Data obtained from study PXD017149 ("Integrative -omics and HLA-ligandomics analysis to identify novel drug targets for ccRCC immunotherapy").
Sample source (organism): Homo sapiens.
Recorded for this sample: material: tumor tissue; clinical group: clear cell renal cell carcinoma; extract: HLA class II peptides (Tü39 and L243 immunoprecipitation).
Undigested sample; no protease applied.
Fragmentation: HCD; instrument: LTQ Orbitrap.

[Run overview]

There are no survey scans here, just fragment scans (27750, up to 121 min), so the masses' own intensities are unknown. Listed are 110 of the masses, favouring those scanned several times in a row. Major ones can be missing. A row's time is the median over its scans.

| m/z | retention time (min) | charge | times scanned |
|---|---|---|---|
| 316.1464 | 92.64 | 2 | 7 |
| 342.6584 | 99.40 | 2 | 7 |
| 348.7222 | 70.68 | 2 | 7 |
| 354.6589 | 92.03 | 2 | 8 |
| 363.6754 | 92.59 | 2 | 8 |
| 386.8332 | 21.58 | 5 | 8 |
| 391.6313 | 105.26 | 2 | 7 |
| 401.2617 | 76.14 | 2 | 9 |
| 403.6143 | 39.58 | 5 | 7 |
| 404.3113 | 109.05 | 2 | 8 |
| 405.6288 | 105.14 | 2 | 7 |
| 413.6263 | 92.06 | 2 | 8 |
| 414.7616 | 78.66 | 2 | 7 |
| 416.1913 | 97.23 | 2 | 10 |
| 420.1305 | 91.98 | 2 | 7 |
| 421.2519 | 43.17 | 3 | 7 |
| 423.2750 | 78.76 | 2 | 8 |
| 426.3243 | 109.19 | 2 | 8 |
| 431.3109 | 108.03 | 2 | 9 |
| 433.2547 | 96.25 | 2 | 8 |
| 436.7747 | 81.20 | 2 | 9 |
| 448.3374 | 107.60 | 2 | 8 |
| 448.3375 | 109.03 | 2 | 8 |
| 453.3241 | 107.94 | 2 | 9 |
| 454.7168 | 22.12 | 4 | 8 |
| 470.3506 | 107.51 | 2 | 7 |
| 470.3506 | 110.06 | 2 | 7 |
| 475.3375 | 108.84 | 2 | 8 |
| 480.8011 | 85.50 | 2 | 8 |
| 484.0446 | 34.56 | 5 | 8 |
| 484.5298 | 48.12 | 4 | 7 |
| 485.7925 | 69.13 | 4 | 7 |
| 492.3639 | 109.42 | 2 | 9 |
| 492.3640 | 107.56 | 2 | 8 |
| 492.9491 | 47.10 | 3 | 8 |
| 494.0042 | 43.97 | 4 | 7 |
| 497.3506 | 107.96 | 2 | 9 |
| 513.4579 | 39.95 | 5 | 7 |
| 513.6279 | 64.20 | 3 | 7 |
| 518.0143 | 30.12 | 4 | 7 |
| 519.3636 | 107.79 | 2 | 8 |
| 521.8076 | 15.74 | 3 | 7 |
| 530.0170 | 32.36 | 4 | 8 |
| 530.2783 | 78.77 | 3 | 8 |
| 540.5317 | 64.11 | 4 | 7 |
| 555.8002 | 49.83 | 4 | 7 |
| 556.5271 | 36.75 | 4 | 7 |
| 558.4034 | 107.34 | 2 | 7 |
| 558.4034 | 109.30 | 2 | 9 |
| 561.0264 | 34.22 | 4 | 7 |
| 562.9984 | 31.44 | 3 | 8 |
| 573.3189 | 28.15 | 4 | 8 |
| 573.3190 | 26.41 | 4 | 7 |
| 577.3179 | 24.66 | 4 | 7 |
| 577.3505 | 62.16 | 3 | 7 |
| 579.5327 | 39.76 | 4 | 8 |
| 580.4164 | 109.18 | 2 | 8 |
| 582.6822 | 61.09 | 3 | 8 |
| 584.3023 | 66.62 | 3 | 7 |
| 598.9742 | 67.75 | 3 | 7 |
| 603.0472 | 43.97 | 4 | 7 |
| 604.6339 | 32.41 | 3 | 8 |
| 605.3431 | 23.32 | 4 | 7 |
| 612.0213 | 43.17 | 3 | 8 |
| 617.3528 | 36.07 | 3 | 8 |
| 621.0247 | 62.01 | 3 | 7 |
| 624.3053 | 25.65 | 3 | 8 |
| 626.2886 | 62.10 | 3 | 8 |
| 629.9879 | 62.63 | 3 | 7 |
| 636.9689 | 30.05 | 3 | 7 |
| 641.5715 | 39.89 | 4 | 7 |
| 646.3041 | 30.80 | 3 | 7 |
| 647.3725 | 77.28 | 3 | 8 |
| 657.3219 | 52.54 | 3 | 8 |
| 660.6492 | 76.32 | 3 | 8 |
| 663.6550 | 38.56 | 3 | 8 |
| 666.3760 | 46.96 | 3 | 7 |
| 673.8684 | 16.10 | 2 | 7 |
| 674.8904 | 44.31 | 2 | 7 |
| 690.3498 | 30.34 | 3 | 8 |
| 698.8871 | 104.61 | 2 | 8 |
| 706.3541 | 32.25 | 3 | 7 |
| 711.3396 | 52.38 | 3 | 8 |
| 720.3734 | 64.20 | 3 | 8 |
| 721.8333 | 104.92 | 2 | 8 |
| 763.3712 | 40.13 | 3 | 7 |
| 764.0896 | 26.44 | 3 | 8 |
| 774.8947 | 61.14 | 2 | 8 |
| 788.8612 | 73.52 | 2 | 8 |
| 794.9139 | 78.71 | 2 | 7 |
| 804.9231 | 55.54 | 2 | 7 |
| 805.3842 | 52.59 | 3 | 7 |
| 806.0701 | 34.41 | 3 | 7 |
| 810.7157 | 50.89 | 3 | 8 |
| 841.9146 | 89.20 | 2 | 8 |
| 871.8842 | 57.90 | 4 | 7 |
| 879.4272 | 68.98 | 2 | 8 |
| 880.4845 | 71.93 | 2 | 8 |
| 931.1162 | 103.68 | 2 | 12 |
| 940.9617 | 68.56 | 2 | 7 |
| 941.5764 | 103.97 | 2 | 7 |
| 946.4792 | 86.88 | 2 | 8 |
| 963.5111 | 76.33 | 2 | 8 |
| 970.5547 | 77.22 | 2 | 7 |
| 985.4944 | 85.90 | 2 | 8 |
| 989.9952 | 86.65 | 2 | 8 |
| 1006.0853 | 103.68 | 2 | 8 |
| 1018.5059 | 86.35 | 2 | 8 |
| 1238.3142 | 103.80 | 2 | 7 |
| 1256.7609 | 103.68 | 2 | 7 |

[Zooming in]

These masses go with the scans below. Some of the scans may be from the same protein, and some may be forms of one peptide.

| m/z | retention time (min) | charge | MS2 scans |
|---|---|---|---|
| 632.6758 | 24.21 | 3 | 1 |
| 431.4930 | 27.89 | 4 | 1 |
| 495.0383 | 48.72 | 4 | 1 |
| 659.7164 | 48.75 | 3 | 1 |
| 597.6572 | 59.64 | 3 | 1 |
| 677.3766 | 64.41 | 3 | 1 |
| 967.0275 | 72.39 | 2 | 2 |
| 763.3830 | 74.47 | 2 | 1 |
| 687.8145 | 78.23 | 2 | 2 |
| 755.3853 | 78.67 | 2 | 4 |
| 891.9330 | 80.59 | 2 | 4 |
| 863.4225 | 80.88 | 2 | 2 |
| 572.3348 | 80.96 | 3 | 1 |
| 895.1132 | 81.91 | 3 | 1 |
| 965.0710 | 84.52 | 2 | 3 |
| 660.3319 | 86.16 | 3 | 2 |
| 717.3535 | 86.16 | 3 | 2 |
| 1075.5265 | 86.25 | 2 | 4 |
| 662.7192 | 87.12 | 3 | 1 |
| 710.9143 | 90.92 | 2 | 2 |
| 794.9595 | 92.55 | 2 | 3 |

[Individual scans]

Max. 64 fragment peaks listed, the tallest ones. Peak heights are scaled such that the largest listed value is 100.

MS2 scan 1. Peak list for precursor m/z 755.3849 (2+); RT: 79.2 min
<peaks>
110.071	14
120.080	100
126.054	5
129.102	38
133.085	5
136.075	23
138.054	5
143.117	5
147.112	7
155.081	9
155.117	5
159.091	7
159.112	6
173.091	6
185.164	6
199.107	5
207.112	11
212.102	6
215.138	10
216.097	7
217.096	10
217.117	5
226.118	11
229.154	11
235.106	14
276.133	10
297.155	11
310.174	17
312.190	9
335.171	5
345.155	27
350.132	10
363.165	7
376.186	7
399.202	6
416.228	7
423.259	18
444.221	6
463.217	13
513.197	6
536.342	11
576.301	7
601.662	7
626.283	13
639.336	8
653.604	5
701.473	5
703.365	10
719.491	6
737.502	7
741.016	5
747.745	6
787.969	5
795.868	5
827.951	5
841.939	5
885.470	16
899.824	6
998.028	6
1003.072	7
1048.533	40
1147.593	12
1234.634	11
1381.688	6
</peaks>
First choice: GAFSVYSDFLLYK, probability 99%
What each peak is: 120.080 is immonium F; 1048.533 is y8; 129.102 is y1-H2O; 345.155 is b4-H2O; 136.075 is immonium Y; 423.259 is y3; 310.174 is y2; 885.470 is y7; 235.106 is int FS; 463.217 is int SDFL; 1147.593 is y9; 1234.634 is y10; 536.342 is y4; 207.112 is int FS-CO; 350.132 is int SDF; 276.133 is b3; 217.096 is int FS-H2O; 363.165 is b4; 147.112 is y1; 376.186 is int DFL; 513.197 is int YSDF; 444.221 is b5-H2O; 1381.688 is y11; 335.171 is a4

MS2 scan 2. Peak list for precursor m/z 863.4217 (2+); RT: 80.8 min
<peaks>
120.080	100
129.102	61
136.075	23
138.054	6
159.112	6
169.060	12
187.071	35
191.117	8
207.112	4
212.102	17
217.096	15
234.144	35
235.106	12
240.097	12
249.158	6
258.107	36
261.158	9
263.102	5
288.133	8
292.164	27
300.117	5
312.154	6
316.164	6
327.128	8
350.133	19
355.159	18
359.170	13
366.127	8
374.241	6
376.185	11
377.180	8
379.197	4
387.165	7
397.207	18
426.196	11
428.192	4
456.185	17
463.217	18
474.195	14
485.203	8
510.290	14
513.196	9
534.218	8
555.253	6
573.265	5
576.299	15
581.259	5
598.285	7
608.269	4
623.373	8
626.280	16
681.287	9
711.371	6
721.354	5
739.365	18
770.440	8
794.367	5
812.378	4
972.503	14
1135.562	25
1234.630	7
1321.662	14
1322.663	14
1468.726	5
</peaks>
First choice: EGAFSVYSDFLLYKS, probability 99%
What each peak is: 120.080 is immonium F; 258.107 is b3; 187.071 is b2; 234.144 is y2; 292.164 is int YK; 1135.562 is y9; 136.075 is immonium Y; 350.133 is int SDF; 397.207 is y3; 463.217 is int SDFL; 217.096 is int FS-H2O; 510.290 is y4; 1322.663 is y11 M+1; 972.503 is y8; 1321.662 is y11; 474.195 is b5-H2O; 240.097 is b3-H2O; 169.060 is b2-H2O; 235.106 is int FS; 376.185 is int DFL; 261.158 is int FL; 513.196 is int YSDF; 366.127 is int YSD; 623.373 is y5; 770.440 is y6; 387.165 is b4-H2O; 1234.630 is y10; 374.241 is int FLL; 573.265 is b6-H2O; 263.102 is int DF; 1468.726 is y12; 379.197 is y3-H2O; 207.112 is int FS-CO

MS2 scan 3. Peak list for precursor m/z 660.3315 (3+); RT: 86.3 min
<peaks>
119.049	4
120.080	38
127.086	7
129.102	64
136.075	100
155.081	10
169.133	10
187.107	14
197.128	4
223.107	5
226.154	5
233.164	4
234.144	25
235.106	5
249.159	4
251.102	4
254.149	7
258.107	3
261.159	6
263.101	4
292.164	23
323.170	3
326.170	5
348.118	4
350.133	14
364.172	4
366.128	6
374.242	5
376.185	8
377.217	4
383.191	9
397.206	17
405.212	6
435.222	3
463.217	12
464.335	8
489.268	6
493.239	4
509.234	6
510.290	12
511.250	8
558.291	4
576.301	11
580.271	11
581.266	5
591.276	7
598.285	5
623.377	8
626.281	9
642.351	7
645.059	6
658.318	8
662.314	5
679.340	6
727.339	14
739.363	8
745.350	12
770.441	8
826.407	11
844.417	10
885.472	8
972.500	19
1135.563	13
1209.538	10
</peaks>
Relative to scan 2, the neutral mass is about 253.14 Da heavier. Shared peaks include scan 2's y2, y3, y4, y5, y6, y8 and y9. Moved by the same mass: scan 2's b3 to 511.250 (b6 here).
First choice: GPVEGAFSVYSDFLLYKS, probability 99%
What each peak is: 136.075 is immonium Y; 120.080 is immonium F; 234.144 is y2; 292.164 is int YK; 972.500 is y8; 397.206 is y3; 350.133 is int SDF; 187.107 is int SV; 727.339 is b8-H2O; 1135.563 is y9; 463.217 is int SDFL; 745.350 is b8; 510.290 is y4; 826.407 is b9-H2O; 844.417 is b9; 1209.538 is b12; 155.081 is b2; 169.133 is int PV-CO; 383.191 is b4; 658.318 is b7; 376.185 is int DFL; 511.250 is b6; 623.377 is y5; 885.472 is y7; 770.441 is y6; 127.086 is a2; 254.149 is b3; 405.212 is int AFSV; 261.159 is int FL; 366.128 is int YSD; 489.268 is int DFLL; 223.107 is int YS-CO; 326.170 is int PVE; 226.154 is a3; 374.242 is int FLL; 235.106 is int FS; 263.101 is int DF; 197.128 is int PV; 348.118 is int YSD-H2O; 493.239 is b6-H2O; 251.102 is int YS; 233.164 is int FL-CO; 258.107 is int EGA

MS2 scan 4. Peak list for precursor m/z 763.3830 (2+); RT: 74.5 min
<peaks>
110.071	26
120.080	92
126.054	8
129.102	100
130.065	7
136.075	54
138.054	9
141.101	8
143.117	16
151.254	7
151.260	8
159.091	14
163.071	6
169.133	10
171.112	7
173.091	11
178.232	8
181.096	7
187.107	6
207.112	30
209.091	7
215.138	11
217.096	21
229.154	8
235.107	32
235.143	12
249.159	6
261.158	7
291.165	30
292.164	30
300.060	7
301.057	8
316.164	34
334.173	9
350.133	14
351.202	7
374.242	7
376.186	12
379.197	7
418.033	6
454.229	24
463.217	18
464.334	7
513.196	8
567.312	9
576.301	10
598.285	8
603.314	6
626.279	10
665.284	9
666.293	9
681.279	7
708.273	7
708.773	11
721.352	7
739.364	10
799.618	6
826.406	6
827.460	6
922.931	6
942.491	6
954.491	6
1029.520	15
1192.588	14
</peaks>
First choice: FSVYSDFLLYKSG, probability 99%
What each peak is: 120.080 is immonium F; 136.075 is immonium Y; 316.164 is b3-H2O; 235.107 is b2; 292.164 is int YK; 291.165 is y3; 207.112 is a2; 454.229 is y4; 217.096 is b2-H2O; 463.217 is int SDFL; 1029.520 is y9; 350.133 is int SDF; 1192.588 is y10; 376.186 is int DFL; 567.312 is y5; 334.173 is b3; 513.196 is int YSDF; 379.197 is int YKS; 374.242 is int FLL; 261.158 is int FL; 681.279 is b6-H2O; 827.460 is y7; 187.107 is int SV; 163.071 is y2; 942.491 is y8

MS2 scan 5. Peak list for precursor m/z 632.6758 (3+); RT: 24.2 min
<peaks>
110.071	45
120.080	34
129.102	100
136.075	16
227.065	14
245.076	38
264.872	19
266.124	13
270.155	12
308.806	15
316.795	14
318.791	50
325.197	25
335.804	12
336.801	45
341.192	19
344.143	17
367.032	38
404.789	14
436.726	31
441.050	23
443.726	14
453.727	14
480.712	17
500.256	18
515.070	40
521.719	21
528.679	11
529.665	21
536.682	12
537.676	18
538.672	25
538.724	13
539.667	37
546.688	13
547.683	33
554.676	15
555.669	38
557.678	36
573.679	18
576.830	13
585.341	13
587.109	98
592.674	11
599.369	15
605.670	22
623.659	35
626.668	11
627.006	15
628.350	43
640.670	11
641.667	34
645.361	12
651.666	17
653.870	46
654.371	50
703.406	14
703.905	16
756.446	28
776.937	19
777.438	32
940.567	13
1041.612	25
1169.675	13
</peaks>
First choice: EDVFVHQTAIKKNNPR, probability 99%
What each peak is: 654.371 is y11++ M+1; 653.870 is y11++; 110.071 is immonium H; 628.350 is y5; 245.076 is b2; 120.080 is immonium F; 777.438 is y13++ M+1; 756.446 is y6; 1041.612 is y9; 776.937 is y13++; 500.256 is y4; 344.143 is b3; 703.905 is y12++ M+1; 627.006 is precursor-H2O+++ M+1; 703.406 is y12++; 227.065 is b2-H2O; 576.830 is y10-NH3++; 585.341 is y10++; 1169.675 is y10; 940.567 is y8; 645.361 is y11-NH3++; 626.668 is precursor-H2O+++

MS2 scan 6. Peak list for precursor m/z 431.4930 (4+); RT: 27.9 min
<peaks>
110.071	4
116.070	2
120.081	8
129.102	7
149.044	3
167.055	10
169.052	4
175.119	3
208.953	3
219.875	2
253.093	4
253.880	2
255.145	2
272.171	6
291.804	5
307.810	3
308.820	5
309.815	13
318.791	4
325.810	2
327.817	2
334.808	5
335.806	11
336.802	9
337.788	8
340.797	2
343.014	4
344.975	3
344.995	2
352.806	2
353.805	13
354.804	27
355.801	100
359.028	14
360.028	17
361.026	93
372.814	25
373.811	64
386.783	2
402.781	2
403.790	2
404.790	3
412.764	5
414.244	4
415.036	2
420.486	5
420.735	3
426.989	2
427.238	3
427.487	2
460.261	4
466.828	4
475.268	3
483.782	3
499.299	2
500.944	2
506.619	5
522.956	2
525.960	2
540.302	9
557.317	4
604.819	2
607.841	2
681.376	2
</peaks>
First choice: STRFTFRTARQVPR, probability 90%
What each peak is: 120.081 is immonium F; 272.171 is y2; 460.261 is y11+++; 414.244 is y7++; 557.317 is y9-NH3++; 483.782 is y8-NH3++; 175.119 is y1; 427.238 is precursor-NH3++++; 427.487 is precursor-NH3++++ M+1; 426.989 is precursor-H2O++++; 499.299 is y4; 255.145 is y2-NH3; 681.376 is y11-NH3++; 607.841 is y10-NH3++

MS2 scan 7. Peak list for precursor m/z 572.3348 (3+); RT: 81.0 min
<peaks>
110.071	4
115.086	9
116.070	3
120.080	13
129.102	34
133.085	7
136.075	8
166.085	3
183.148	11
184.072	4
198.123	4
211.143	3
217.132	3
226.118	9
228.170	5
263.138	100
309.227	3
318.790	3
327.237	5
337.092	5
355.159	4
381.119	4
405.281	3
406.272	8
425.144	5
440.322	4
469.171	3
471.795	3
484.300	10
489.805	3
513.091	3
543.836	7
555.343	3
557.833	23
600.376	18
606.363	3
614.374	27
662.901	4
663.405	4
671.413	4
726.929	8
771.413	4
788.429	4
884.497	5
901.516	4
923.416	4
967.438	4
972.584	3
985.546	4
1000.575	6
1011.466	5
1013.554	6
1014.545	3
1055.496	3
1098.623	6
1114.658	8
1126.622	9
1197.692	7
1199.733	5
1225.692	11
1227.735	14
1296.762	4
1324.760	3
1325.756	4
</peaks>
First choice: KVVLELERFLPQPF, probability 99%
What each peak is: 263.138 is y2; 614.374 is b10++; 557.833 is b9++; 1227.735 is b10; 120.080 is immonium F; 484.300 is b8++; 226.118 is int PQ; 726.929 is b12++; 1114.658 is b9; 228.170 is b2; 327.237 is b3; 440.322 is b4; 663.405 is b11++ M+1; 198.123 is int PQ-CO; 662.901 is b11++; 309.227 is b3-H2O; 166.085 is y1; 211.143 is b2-NH3

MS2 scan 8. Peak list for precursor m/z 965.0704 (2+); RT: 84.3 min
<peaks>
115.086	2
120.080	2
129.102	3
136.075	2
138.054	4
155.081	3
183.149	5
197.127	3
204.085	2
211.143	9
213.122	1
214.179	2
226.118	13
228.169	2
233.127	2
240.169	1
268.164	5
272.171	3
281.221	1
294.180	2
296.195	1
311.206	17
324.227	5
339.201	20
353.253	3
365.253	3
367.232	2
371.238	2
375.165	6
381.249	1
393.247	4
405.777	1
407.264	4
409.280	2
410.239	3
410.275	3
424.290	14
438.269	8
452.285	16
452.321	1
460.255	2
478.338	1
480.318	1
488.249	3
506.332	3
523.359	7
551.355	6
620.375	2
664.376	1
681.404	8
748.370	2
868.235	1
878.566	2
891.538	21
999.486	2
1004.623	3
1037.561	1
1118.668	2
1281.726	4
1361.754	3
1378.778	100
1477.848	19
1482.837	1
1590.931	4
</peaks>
First choice: AGPLIVPYNLPLPGGVVPR, probability 99%
What each peak is: 1378.778 is y13; 891.538 is y9; 339.201 is b4; 1477.848 is y14; 311.206 is a4; 452.285 is b5; 424.290 is a5; 226.118 is b3; 211.143 is int PL; 681.404 is y7; 438.269 is int NLPL; 523.359 is a6; 551.355 is b6; 375.165 is int PYN; 324.227 is int PLI; 268.164 is int GPL; 183.149 is int PL-CO; 1590.931 is y15; 1281.726 is y12; 1361.754 is y13-NH3; 272.171 is y2; 155.081 is int GP; 1004.623 is y10; 488.249 is int PYNL; 197.127 is int VP; 410.239 is int PGGVV; 1118.668 is y11; 136.075 is immonium Y; 371.238 is y3; 381.249 is int GPLI; 664.376 is y7-NH3; 296.195 is int VVP

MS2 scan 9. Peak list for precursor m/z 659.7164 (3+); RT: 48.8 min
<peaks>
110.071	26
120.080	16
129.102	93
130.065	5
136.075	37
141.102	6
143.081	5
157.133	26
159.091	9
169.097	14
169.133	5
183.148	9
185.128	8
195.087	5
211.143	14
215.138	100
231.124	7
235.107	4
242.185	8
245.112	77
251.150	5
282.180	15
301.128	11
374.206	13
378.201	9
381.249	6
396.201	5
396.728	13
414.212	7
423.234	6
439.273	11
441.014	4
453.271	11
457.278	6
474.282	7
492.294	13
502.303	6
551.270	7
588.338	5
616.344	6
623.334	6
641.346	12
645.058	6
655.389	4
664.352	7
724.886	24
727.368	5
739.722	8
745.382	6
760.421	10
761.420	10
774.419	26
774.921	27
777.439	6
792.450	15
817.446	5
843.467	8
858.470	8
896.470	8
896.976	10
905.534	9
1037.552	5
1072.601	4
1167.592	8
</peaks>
First choice: LKHYLHIIENKPLYPV, probability 90%
What each peak is: 215.138 is y2; 136.075 is immonium Y; 110.071 is immonium H; 792.450 is b6; 396.728 is b6++; 374.206 is int PLY; 453.271 is b7++; 905.534 is b7; 378.201 is y3; 242.185 is b2; 414.212 is int HYL; 551.270 is int HYLH; 502.303 is int KPLY; 588.338 is y5; 655.389 is b5; 1072.601 is y9

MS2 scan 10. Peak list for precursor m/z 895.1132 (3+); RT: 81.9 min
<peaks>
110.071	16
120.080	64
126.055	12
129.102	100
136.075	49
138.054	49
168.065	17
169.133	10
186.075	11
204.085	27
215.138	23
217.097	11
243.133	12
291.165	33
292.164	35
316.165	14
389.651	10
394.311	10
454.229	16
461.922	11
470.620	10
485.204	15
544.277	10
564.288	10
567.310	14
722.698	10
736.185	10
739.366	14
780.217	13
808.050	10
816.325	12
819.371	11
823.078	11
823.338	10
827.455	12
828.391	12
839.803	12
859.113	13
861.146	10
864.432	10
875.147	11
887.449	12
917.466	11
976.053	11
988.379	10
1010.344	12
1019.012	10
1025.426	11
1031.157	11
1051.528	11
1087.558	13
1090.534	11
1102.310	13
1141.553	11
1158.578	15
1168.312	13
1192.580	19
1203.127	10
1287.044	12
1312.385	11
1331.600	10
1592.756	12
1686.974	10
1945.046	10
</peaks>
Against scan 4, this peptide measures about 1157.57 Da heavier. Shared peaks include that scan's y3, y4, y5, y7 and y10.
First choice: EIYKNGPVEGAFSVYSDFLLYKSG, probability 90%
What each peak is: 120.080 is immonium F; 136.075 is immonium Y; 291.165 is y3; 215.138 is a2; 1192.580 is y10; 454.229 is y4; 1158.578 is b11; 567.310 is y5; 1087.558 is b10; 243.133 is b2; 827.455 is y7; 1141.553 is b11-NH3; 544.277 is b10++

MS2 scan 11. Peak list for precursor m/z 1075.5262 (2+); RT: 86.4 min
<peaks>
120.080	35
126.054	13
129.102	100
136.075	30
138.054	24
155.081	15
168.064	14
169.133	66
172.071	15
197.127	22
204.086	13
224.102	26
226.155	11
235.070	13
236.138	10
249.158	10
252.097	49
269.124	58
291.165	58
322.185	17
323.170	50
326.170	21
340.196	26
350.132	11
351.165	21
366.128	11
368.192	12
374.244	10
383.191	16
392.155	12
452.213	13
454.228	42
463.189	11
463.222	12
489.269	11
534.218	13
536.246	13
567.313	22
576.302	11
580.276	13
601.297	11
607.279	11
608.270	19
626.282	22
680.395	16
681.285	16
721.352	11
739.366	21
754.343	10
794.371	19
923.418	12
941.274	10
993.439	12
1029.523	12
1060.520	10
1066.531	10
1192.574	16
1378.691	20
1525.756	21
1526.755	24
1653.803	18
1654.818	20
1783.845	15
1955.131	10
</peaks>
Relative to scan 10, the neutral mass is about 533.28 Da lighter. Recurring here: scan 10's y3, y4, y5 and y10.
First choice: NGPVEGAFSVYSDFLLYKSG, probability 99%
What each peak is: 269.124 is b3; 291.165 is y3; 252.097 is b3-NH3; 454.228 is y4; 120.080 is immonium F; 136.075 is immonium Y; 340.196 is a4; 1526.755 is y13 M+1; 567.313 is y5; 326.170 is int PVE; 1525.756 is y13; 351.165 is b4-NH3; 1378.691 is y12; 1654.818 is y15 M+1; 608.270 is b7-NH3; 1653.803 is y15; 383.191 is int GPVE; 680.395 is y6; 1192.574 is y10; 172.071 is b2; 536.246 is b6-H2O; 1029.523 is y9; 368.192 is b4; 350.132 is int SDF; 607.279 is b7-H2O; 601.297 is int PVEGAF; 366.128 is int YSD; 489.269 is int DFLL; 374.244 is int FLL; 754.343 is b8-H2O

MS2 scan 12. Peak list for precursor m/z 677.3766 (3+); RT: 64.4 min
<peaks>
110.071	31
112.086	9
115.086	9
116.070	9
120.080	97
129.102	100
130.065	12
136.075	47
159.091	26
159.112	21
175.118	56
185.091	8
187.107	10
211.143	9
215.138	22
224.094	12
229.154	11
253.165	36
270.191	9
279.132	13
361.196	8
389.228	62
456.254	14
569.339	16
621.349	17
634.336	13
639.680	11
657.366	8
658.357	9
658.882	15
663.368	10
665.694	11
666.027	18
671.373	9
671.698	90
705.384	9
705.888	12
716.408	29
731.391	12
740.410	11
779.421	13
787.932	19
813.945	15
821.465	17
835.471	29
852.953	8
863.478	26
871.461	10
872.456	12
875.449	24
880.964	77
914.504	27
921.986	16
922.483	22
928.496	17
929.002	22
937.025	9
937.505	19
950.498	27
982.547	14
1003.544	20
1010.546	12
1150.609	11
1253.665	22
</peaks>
First choice: IRGEIFFFKDRFIWR, probability 99%
What each peak is: 120.080 is immonium F; 671.698 is precursor-NH3+++; 880.964 is y13++; 389.228 is y5++; 175.118 is y1; 253.165 is b2-NH3; 716.408 is b6; 950.498 is y14-NH3++; 863.478 is b7; 159.091 is immonium W; 875.449 is y6-NH3; 929.002 is b14++ M+1; 1253.665 is b10; 1003.544 is y7-NH3; 787.932 is y11++; 928.496 is b14++; 621.349 is y4; 569.339 is b5; 456.254 is b4; 982.547 is a8; 779.421 is y11-NH3++; 705.888 is b11++ M+1; 872.456 is y13-NH3++; 1010.546 is b8; 731.391 is y10++; 1150.609 is y8-NH3; 639.680 is y14+++; 270.191 is b2; 671.373 is precursor-H2O+++; 112.086 is immonium R-NH3; 705.384 is b11++; 361.196 is y2

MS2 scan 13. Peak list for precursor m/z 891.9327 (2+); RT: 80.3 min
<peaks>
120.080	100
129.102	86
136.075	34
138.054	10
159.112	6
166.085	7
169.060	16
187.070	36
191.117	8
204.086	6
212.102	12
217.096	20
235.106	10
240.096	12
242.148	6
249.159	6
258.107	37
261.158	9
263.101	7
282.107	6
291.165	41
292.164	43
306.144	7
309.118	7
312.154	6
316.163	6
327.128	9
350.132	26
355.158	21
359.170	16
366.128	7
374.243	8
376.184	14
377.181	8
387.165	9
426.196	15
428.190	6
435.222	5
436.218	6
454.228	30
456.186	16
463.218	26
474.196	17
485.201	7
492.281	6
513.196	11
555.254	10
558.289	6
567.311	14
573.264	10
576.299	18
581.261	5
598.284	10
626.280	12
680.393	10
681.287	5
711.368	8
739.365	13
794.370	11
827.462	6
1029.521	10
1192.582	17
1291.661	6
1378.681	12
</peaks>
Compared with scan 2, the neutral mass is about 57.02 Da heavier. The peaks in common include scan 2's b2 and b3. Moved by the same mass: that scan's y2 to 291.165 (y3 here), y3 to 454.228 (y4 here), y4 to 567.311 (y5 here), y5 to 680.393 (y6 here), y6 to 827.462 (y7 here).
First choice: EGAFSVYSDFLLYKSG, probability 99%
What each peak is: 120.080 is immonium F; 292.164 is int YK; 291.165 is y3; 258.107 is b3; 187.070 is b2; 136.075 is immonium Y; 454.228 is y4; 463.218 is int SDFL; 350.132 is int SDF; 217.096 is int FS-H2O; 1192.582 is y10; 474.196 is b5-H2O; 169.060 is b2-H2O; 376.184 is int DFL; 567.311 is y5; 240.096 is b3-H2O; 1378.681 is y12; 513.196 is int YSDF; 573.264 is b6-H2O; 1029.521 is y9; 680.393 is y6; 235.106 is int FS; 387.165 is b4-H2O; 261.158 is int FL; 374.243 is int FLL; 263.101 is int DF; 366.128 is int YSD; 306.144 is int AFS; 436.218 is y4-H2O; 827.462 is y7; 492.281 is int LYKS; 1291.661 is y11

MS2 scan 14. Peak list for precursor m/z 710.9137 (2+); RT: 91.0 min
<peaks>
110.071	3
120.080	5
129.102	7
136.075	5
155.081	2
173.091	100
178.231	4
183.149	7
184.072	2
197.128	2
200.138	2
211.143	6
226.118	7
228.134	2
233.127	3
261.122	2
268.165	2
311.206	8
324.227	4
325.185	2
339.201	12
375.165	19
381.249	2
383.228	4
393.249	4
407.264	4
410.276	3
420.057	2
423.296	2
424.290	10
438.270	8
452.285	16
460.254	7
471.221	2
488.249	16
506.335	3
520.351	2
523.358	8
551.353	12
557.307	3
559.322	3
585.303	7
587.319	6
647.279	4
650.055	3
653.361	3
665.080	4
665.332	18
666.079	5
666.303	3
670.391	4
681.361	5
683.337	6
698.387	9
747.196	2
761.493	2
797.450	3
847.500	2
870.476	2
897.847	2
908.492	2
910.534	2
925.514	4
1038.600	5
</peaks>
Relative to scan 8, this peptide measures about 508.31 Da lighter. The peaks in common include that scan's b3, b4, b5 and b6. Moved by the same mass: that scan's y7 to 173.091 (y2 here), y9 to 383.228 (y4 here), y13 to 870.476 (y8 here).
First choice: AGPLIVPYNLPLPG, probability 99%
What each peak is: 173.091 is y2; 375.165 is int PYN; 488.249 is int PYNL; 452.285 is b5; 339.201 is b4; 551.353 is b6; 424.290 is a5; 698.387 is int PYNLPL; 311.206 is a4; 523.358 is a6; 438.270 is int NLPL; 585.303 is int PYNLP; 226.118 is b3; 1038.600 is b10; 136.075 is immonium Y; 383.228 is y4; 324.227 is int PLI; 925.514 is b9; 155.081 is y2-H2O; 870.476 is y8; 268.165 is y3-H2O; 325.185 is int NLP; 423.296 is int PLIV; 520.351 is int PLIVP; 381.249 is int GPLI; 908.492 is b9-NH3

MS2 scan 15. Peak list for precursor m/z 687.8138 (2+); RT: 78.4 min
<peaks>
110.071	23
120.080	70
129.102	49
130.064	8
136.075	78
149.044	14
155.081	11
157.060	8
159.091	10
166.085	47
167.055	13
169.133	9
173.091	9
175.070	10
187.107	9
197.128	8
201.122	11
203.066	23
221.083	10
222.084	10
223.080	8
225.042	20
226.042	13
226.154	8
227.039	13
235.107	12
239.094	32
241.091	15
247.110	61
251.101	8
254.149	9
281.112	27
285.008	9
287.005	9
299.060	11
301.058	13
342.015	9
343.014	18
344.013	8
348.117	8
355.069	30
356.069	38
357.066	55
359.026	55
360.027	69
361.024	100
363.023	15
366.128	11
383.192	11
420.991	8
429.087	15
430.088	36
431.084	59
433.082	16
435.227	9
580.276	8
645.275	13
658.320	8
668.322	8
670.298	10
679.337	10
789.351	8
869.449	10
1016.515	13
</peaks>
Against scan 3, the neutral mass is about 604.36 Da lighter. The peaks in common include scan 3's b2, b3, b4 and b7. Moved by the same mass: that scan's y6 to 166.085 (y1 here), y7 to 281.112 (y2 here).
First choice: GPVEGAFSVYSDF, probability 99%
What each peak is: 136.075 is immonium Y; 120.080 is immonium F; 166.085 is y1; 281.112 is y2; 383.192 is b4; 155.081 is b2; 254.149 is b3; 226.154 is a3; 658.320 is b7

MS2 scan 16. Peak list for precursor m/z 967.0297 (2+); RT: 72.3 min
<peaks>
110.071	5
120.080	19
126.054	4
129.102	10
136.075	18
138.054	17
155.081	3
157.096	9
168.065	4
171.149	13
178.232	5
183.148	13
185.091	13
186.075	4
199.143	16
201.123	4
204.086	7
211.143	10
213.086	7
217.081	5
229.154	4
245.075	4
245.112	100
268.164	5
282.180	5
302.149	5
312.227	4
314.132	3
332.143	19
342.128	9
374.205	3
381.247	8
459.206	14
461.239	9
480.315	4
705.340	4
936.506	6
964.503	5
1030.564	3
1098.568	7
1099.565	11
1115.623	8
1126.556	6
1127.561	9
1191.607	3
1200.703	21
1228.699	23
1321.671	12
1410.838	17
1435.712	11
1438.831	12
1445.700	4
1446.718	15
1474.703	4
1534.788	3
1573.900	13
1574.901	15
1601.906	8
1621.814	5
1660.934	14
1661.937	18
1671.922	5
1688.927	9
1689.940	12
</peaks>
First choice: VVISVNPYRSLPIYSPE, probability 99%
What each peak is: 245.112 is y2; 1228.699 is b11; 1200.703 is a11; 332.143 is y3; 1661.937 is a15 M+1; 136.075 is immonium Y; 1410.838 is a13; 199.143 is b2; 1574.901 is a14 M+1; 1660.934 is a15; 171.149 is a2; 183.148 is int LP-CO; 1573.900 is a14; 185.091 is int SP; 1689.940 is b15 M+1; 1321.671 is y11; 1438.831 is b13; 1435.712 is y12; 211.143 is int LP; 157.096 is int SP-CO; 1688.927 is b15; 461.239 is int PIYS; 1601.906 is b14; 1115.623 is b10; 381.247 is b4-H2O; 1621.814 is y14; 705.340 is y6; 312.227 is b3; 201.123 is int IS; 480.315 is b5-H2O; 374.205 is int PIY; 1534.788 is y13; 314.132 is y3-H2O

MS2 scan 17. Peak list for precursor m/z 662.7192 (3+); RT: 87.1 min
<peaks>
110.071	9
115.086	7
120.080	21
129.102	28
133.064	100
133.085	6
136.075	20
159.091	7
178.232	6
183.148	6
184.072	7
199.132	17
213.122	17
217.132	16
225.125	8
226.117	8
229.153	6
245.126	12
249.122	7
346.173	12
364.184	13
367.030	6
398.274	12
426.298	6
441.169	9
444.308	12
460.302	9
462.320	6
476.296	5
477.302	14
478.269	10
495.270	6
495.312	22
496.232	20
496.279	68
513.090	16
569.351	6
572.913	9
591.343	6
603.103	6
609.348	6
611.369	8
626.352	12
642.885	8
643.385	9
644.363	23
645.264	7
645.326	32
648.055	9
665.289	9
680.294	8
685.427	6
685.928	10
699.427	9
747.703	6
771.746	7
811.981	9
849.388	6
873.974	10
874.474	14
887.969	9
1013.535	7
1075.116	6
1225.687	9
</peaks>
First choice: IGKVVLELERFLPQPFT, probability 90%
What each peak is: 120.080 is immonium F; 364.184 is y3; 346.173 is y3-H2O; 398.274 is b4; 811.981 is b14++; 699.427 is b12++; 643.385 is b11++ M+1; 642.885 is b11++; 249.122 is y2-H2O; 569.351 is b10++

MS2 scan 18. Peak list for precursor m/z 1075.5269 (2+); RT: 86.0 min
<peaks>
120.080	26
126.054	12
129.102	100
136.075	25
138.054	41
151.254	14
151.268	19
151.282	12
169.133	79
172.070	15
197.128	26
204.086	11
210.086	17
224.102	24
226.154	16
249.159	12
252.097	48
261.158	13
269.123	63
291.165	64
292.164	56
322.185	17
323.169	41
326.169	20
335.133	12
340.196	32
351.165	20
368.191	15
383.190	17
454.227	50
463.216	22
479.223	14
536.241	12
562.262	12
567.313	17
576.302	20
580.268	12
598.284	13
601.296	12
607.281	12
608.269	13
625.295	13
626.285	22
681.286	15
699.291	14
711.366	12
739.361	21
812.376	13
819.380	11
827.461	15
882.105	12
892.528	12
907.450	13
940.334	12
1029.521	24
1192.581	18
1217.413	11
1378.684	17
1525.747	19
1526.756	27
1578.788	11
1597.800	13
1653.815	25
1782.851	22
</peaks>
The same precursor as scan 11 and at about the same time. The peaks in common include scan 11's y3, y4, y5, y9, y10, y12, y13 and y15.
First choice: NGPVEGAFSVYSDFLLYKSG, probability 99%
What each peak is: 291.165 is y3; 269.123 is b3; 454.227 is y4; 252.097 is b3-NH3; 340.196 is a4; 1526.756 is y13 M+1; 120.080 is immonium F; 136.075 is immonium Y; 1653.815 is y15; 1029.521 is y9; 1782.851 is y16; 463.216 is int SDFL; 326.169 is int PVE; 351.165 is b4-NH3; 1525.747 is y13; 1192.581 is y10; 383.190 is int GPVE; 1378.684 is y12; 567.313 is y5; 172.070 is b2; 368.191 is b4; 827.461 is y7; 479.223 is b5-H2O; 625.295 is b7; 608.269 is b7-NH3; 607.281 is b7-H2O; 536.241 is b6-H2O; 601.296 is int PVEGAF; 1578.788 is y14-H2O

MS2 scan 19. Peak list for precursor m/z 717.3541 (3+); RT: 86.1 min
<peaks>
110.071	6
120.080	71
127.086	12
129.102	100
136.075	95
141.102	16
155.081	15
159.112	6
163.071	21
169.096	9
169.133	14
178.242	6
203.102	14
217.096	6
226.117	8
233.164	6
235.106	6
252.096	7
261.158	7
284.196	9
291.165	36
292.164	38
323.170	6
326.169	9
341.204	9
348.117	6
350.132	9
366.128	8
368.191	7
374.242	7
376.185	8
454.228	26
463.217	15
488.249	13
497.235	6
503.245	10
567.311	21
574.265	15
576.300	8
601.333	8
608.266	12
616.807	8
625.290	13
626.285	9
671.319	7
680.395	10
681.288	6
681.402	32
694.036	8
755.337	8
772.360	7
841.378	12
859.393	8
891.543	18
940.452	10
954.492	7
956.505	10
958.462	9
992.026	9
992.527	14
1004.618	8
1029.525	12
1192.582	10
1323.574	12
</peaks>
The same neutral mass as scan 18, at another charge and at about the same time. The peaks in common include that scan's b4, b7, y3, y4, y5, y9 and y10.
First choice: NGPVEGAFSVYSDFLLYKSG, probability 99%
What each peak is: 136.075 is immonium Y; 120.080 is immonium F; 292.164 is int YK; 291.165 is y3; 454.228 is y4; 163.071 is y2; 567.311 is y5; 155.081 is int GP; 463.217 is int SDFL; 625.290 is b7; 608.266 is b7-NH3; 1323.574 is b13; 1029.525 is y9; 127.086 is int GP-CO; 841.378 is b9-H2O; 680.395 is y6; 940.452 is b10-H2O; 1192.582 is y10; 350.132 is int SDF; 958.462 is b10; 326.169 is int PVE; 755.337 is b8-NH3; 376.185 is int DFL; 859.393 is b9; 366.128 is int YSD; 374.242 is int FLL; 772.360 is b8; 261.158 is int FL; 252.096 is b3-NH3; 368.191 is b4; 217.096 is int FS-H2O; 497.235 is b5; 348.117 is int YSD-H2O; 235.106 is int FS; 233.164 is int FL-CO

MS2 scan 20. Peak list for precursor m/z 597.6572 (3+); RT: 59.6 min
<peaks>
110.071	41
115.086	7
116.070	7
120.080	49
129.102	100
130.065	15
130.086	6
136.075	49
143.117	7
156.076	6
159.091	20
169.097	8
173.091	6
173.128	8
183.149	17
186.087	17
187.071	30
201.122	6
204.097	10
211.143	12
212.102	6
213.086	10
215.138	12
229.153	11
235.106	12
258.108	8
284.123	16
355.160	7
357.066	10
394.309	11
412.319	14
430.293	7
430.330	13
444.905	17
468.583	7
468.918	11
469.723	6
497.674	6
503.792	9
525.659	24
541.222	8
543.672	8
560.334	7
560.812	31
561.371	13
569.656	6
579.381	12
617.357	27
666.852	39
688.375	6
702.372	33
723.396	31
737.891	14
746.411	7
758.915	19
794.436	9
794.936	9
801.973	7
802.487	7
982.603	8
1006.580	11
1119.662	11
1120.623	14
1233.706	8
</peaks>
First choice: IPLEIRFLHNPDAAQG, probability 90%
What each peak is: 120.080 is immonium F; 110.071 is immonium H; 723.396 is b12++; 187.071 is y2-NH3; 617.357 is b10++; 758.915 is b13++; 186.087 is y2-H2O; 183.149 is a2; 284.123 is int PDA; 211.143 is b2; 1119.662 is b9; 204.097 is y2; 794.936 is b14++ M+1; 794.436 is b14++; 541.222 is y6-NH3; 982.603 is b8; 258.108 is y3-NH3; 1233.706 is b10; 560.334 is b9++; 355.160 is int PDAA

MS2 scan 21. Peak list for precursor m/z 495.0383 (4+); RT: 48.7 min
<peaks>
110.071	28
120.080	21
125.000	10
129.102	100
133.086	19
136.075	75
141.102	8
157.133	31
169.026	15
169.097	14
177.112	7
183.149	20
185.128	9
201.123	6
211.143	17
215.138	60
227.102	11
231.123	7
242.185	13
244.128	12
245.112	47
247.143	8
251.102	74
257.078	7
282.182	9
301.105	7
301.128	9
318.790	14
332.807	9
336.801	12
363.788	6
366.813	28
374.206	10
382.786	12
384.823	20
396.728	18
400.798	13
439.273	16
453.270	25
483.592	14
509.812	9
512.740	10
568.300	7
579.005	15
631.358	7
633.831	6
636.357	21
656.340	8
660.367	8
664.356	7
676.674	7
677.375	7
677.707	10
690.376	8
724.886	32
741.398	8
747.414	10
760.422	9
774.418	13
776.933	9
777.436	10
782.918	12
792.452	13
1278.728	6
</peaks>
The same neutral mass as scan 9, in a different charge state and at about the same time. Shared peaks include that scan's b2, b6, b6++, b7++ and y2.
First choice: LKHYLHIIENKPLYPV, probability 90%
What each peak is: 136.075 is immonium Y; 215.138 is y2; 110.071 is immonium H; 453.270 is b7++; 396.728 is b6++; 792.452 is b6; 242.185 is b2; 374.206 is int PLY; 509.812 is b8++; 631.358 is b10++

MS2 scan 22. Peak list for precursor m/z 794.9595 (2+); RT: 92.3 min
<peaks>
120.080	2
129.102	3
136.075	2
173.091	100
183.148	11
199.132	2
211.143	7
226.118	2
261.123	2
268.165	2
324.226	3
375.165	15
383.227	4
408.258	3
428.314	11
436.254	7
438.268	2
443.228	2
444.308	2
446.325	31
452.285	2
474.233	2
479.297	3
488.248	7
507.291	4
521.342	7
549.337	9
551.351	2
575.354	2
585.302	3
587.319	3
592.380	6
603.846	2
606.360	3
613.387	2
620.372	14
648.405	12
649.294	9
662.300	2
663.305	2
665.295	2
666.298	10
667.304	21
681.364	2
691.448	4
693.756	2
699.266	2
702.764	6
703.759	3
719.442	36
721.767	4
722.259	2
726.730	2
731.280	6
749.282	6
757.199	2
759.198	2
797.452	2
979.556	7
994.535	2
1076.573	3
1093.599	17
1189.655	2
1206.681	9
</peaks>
Against scan 14, this peptide measures about 168.09 Da heavier. Recurring here: scan 14's y2 and y4. Shifted by that mass: scan 14's b4 to 507.291 (b6 here), b5 to 620.372 (b7 here), b6 to 719.442 (b8 here), b9 to 1093.599 (b11 here), b10 to 1206.681 (b12 here).
First choice: APAGPLIVPYNLPLPG, probability 90%
What each peak is: 173.091 is y2; 719.442 is b8; 1093.599 is b11; 375.165 is int PYN; 620.372 is b7; 183.148 is int PL-CO; 549.337 is int PAGPLI; 1206.681 is b12; 211.143 is int PL; 436.254 is int PAGPL; 488.248 is int PYNL; 979.556 is b10; 592.380 is a7; 691.448 is a8; 507.291 is b6; 383.227 is y4; 479.297 is a6; 324.226 is int PLI; 585.302 is int PYNLP; 1076.573 is b11-NH3; 1189.655 is b12-NH3; 474.233 is int VPYN; 268.165 is y3-H2O; 261.123 is int PY; 226.118 is int PAG; 136.075 is immonium Y; 438.268 is int NLPL

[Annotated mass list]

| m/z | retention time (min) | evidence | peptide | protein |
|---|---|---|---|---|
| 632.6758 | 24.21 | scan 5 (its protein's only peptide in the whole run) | EDVFVHQTAIKKNNPR | YBX1 (or a close relative) (rests on one peptide) |
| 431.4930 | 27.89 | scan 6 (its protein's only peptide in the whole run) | STRFTFRTARQVPR | ISYNA1 (rests on one peptide) |
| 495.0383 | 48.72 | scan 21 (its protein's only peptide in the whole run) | LKHYLHIIENKPLYPV | FARSB (rests on one peptide) |
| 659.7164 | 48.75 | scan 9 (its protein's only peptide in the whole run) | LKHYLHIIENKPLYPV | FARSB (rests on one peptide) |
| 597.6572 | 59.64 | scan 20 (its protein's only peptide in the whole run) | IPLEIRFLHNPDAAQG | SELENBP1 (rests on one peptide) |
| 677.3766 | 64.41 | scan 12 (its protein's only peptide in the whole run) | IRGEIFFFKDRFIWR | MMP2 (rests on one peptide) |
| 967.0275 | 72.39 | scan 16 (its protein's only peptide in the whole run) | VVISVNPYRSLPIYSPE | MYO1B (rests on one peptide) |
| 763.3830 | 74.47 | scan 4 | FSVYSDFLLYKSG | CTSB |
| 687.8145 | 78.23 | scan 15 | GPVEGAFSVYSDF | CTSB |
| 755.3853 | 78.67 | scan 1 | GAFSVYSDFLLYK | CTSB |
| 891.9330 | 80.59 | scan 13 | EGAFSVYSDFLLYKSG | CTSB |
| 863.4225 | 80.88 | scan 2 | EGAFSVYSDFLLYKS | CTSB |
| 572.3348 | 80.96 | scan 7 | KVVLELERFLPQPF | NAAA |
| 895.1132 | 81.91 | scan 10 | EIYKNGPVEGAFSVYSDFLLYKSG | CTSB |
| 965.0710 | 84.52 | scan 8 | AGPLIVPYNLPLPGGVVPR | LGALS3 |
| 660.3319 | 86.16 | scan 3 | GPVEGAFSVYSDFLLYKS | CTSB |
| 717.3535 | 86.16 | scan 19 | NGPVEGAFSVYSDFLLYKSG | CTSB |
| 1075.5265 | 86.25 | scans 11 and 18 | NGPVEGAFSVYSDFLLYKSG | CTSB |
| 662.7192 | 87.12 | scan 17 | IGKVVLELERFLPQPFT | NAAA |
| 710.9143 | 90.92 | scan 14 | AGPLIVPYNLPLPG | LGALS3 |
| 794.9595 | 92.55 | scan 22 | APAGPLIVPYNLPLPG | LGALS3 |

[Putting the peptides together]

- Scans 1, 2, 3, 4, 10, 11, 13, 15, 18 and 19: 8 peptides of Cathepsin B (CTSB, P07858). These scans cover residues 242-265 of its 339 residues.
- Scans 7 and 17: 2 peptides of N-acylethanolamine-hydrolyzing acid amidase (NAAA, Q02083). These scans cover residues 80-96 of its 359 residues.
- Scans 8, 14 and 22: 3 peptides of Galectin-3 (LGALS3, P17931). These scans cover residues 109-129 of its 250 residues.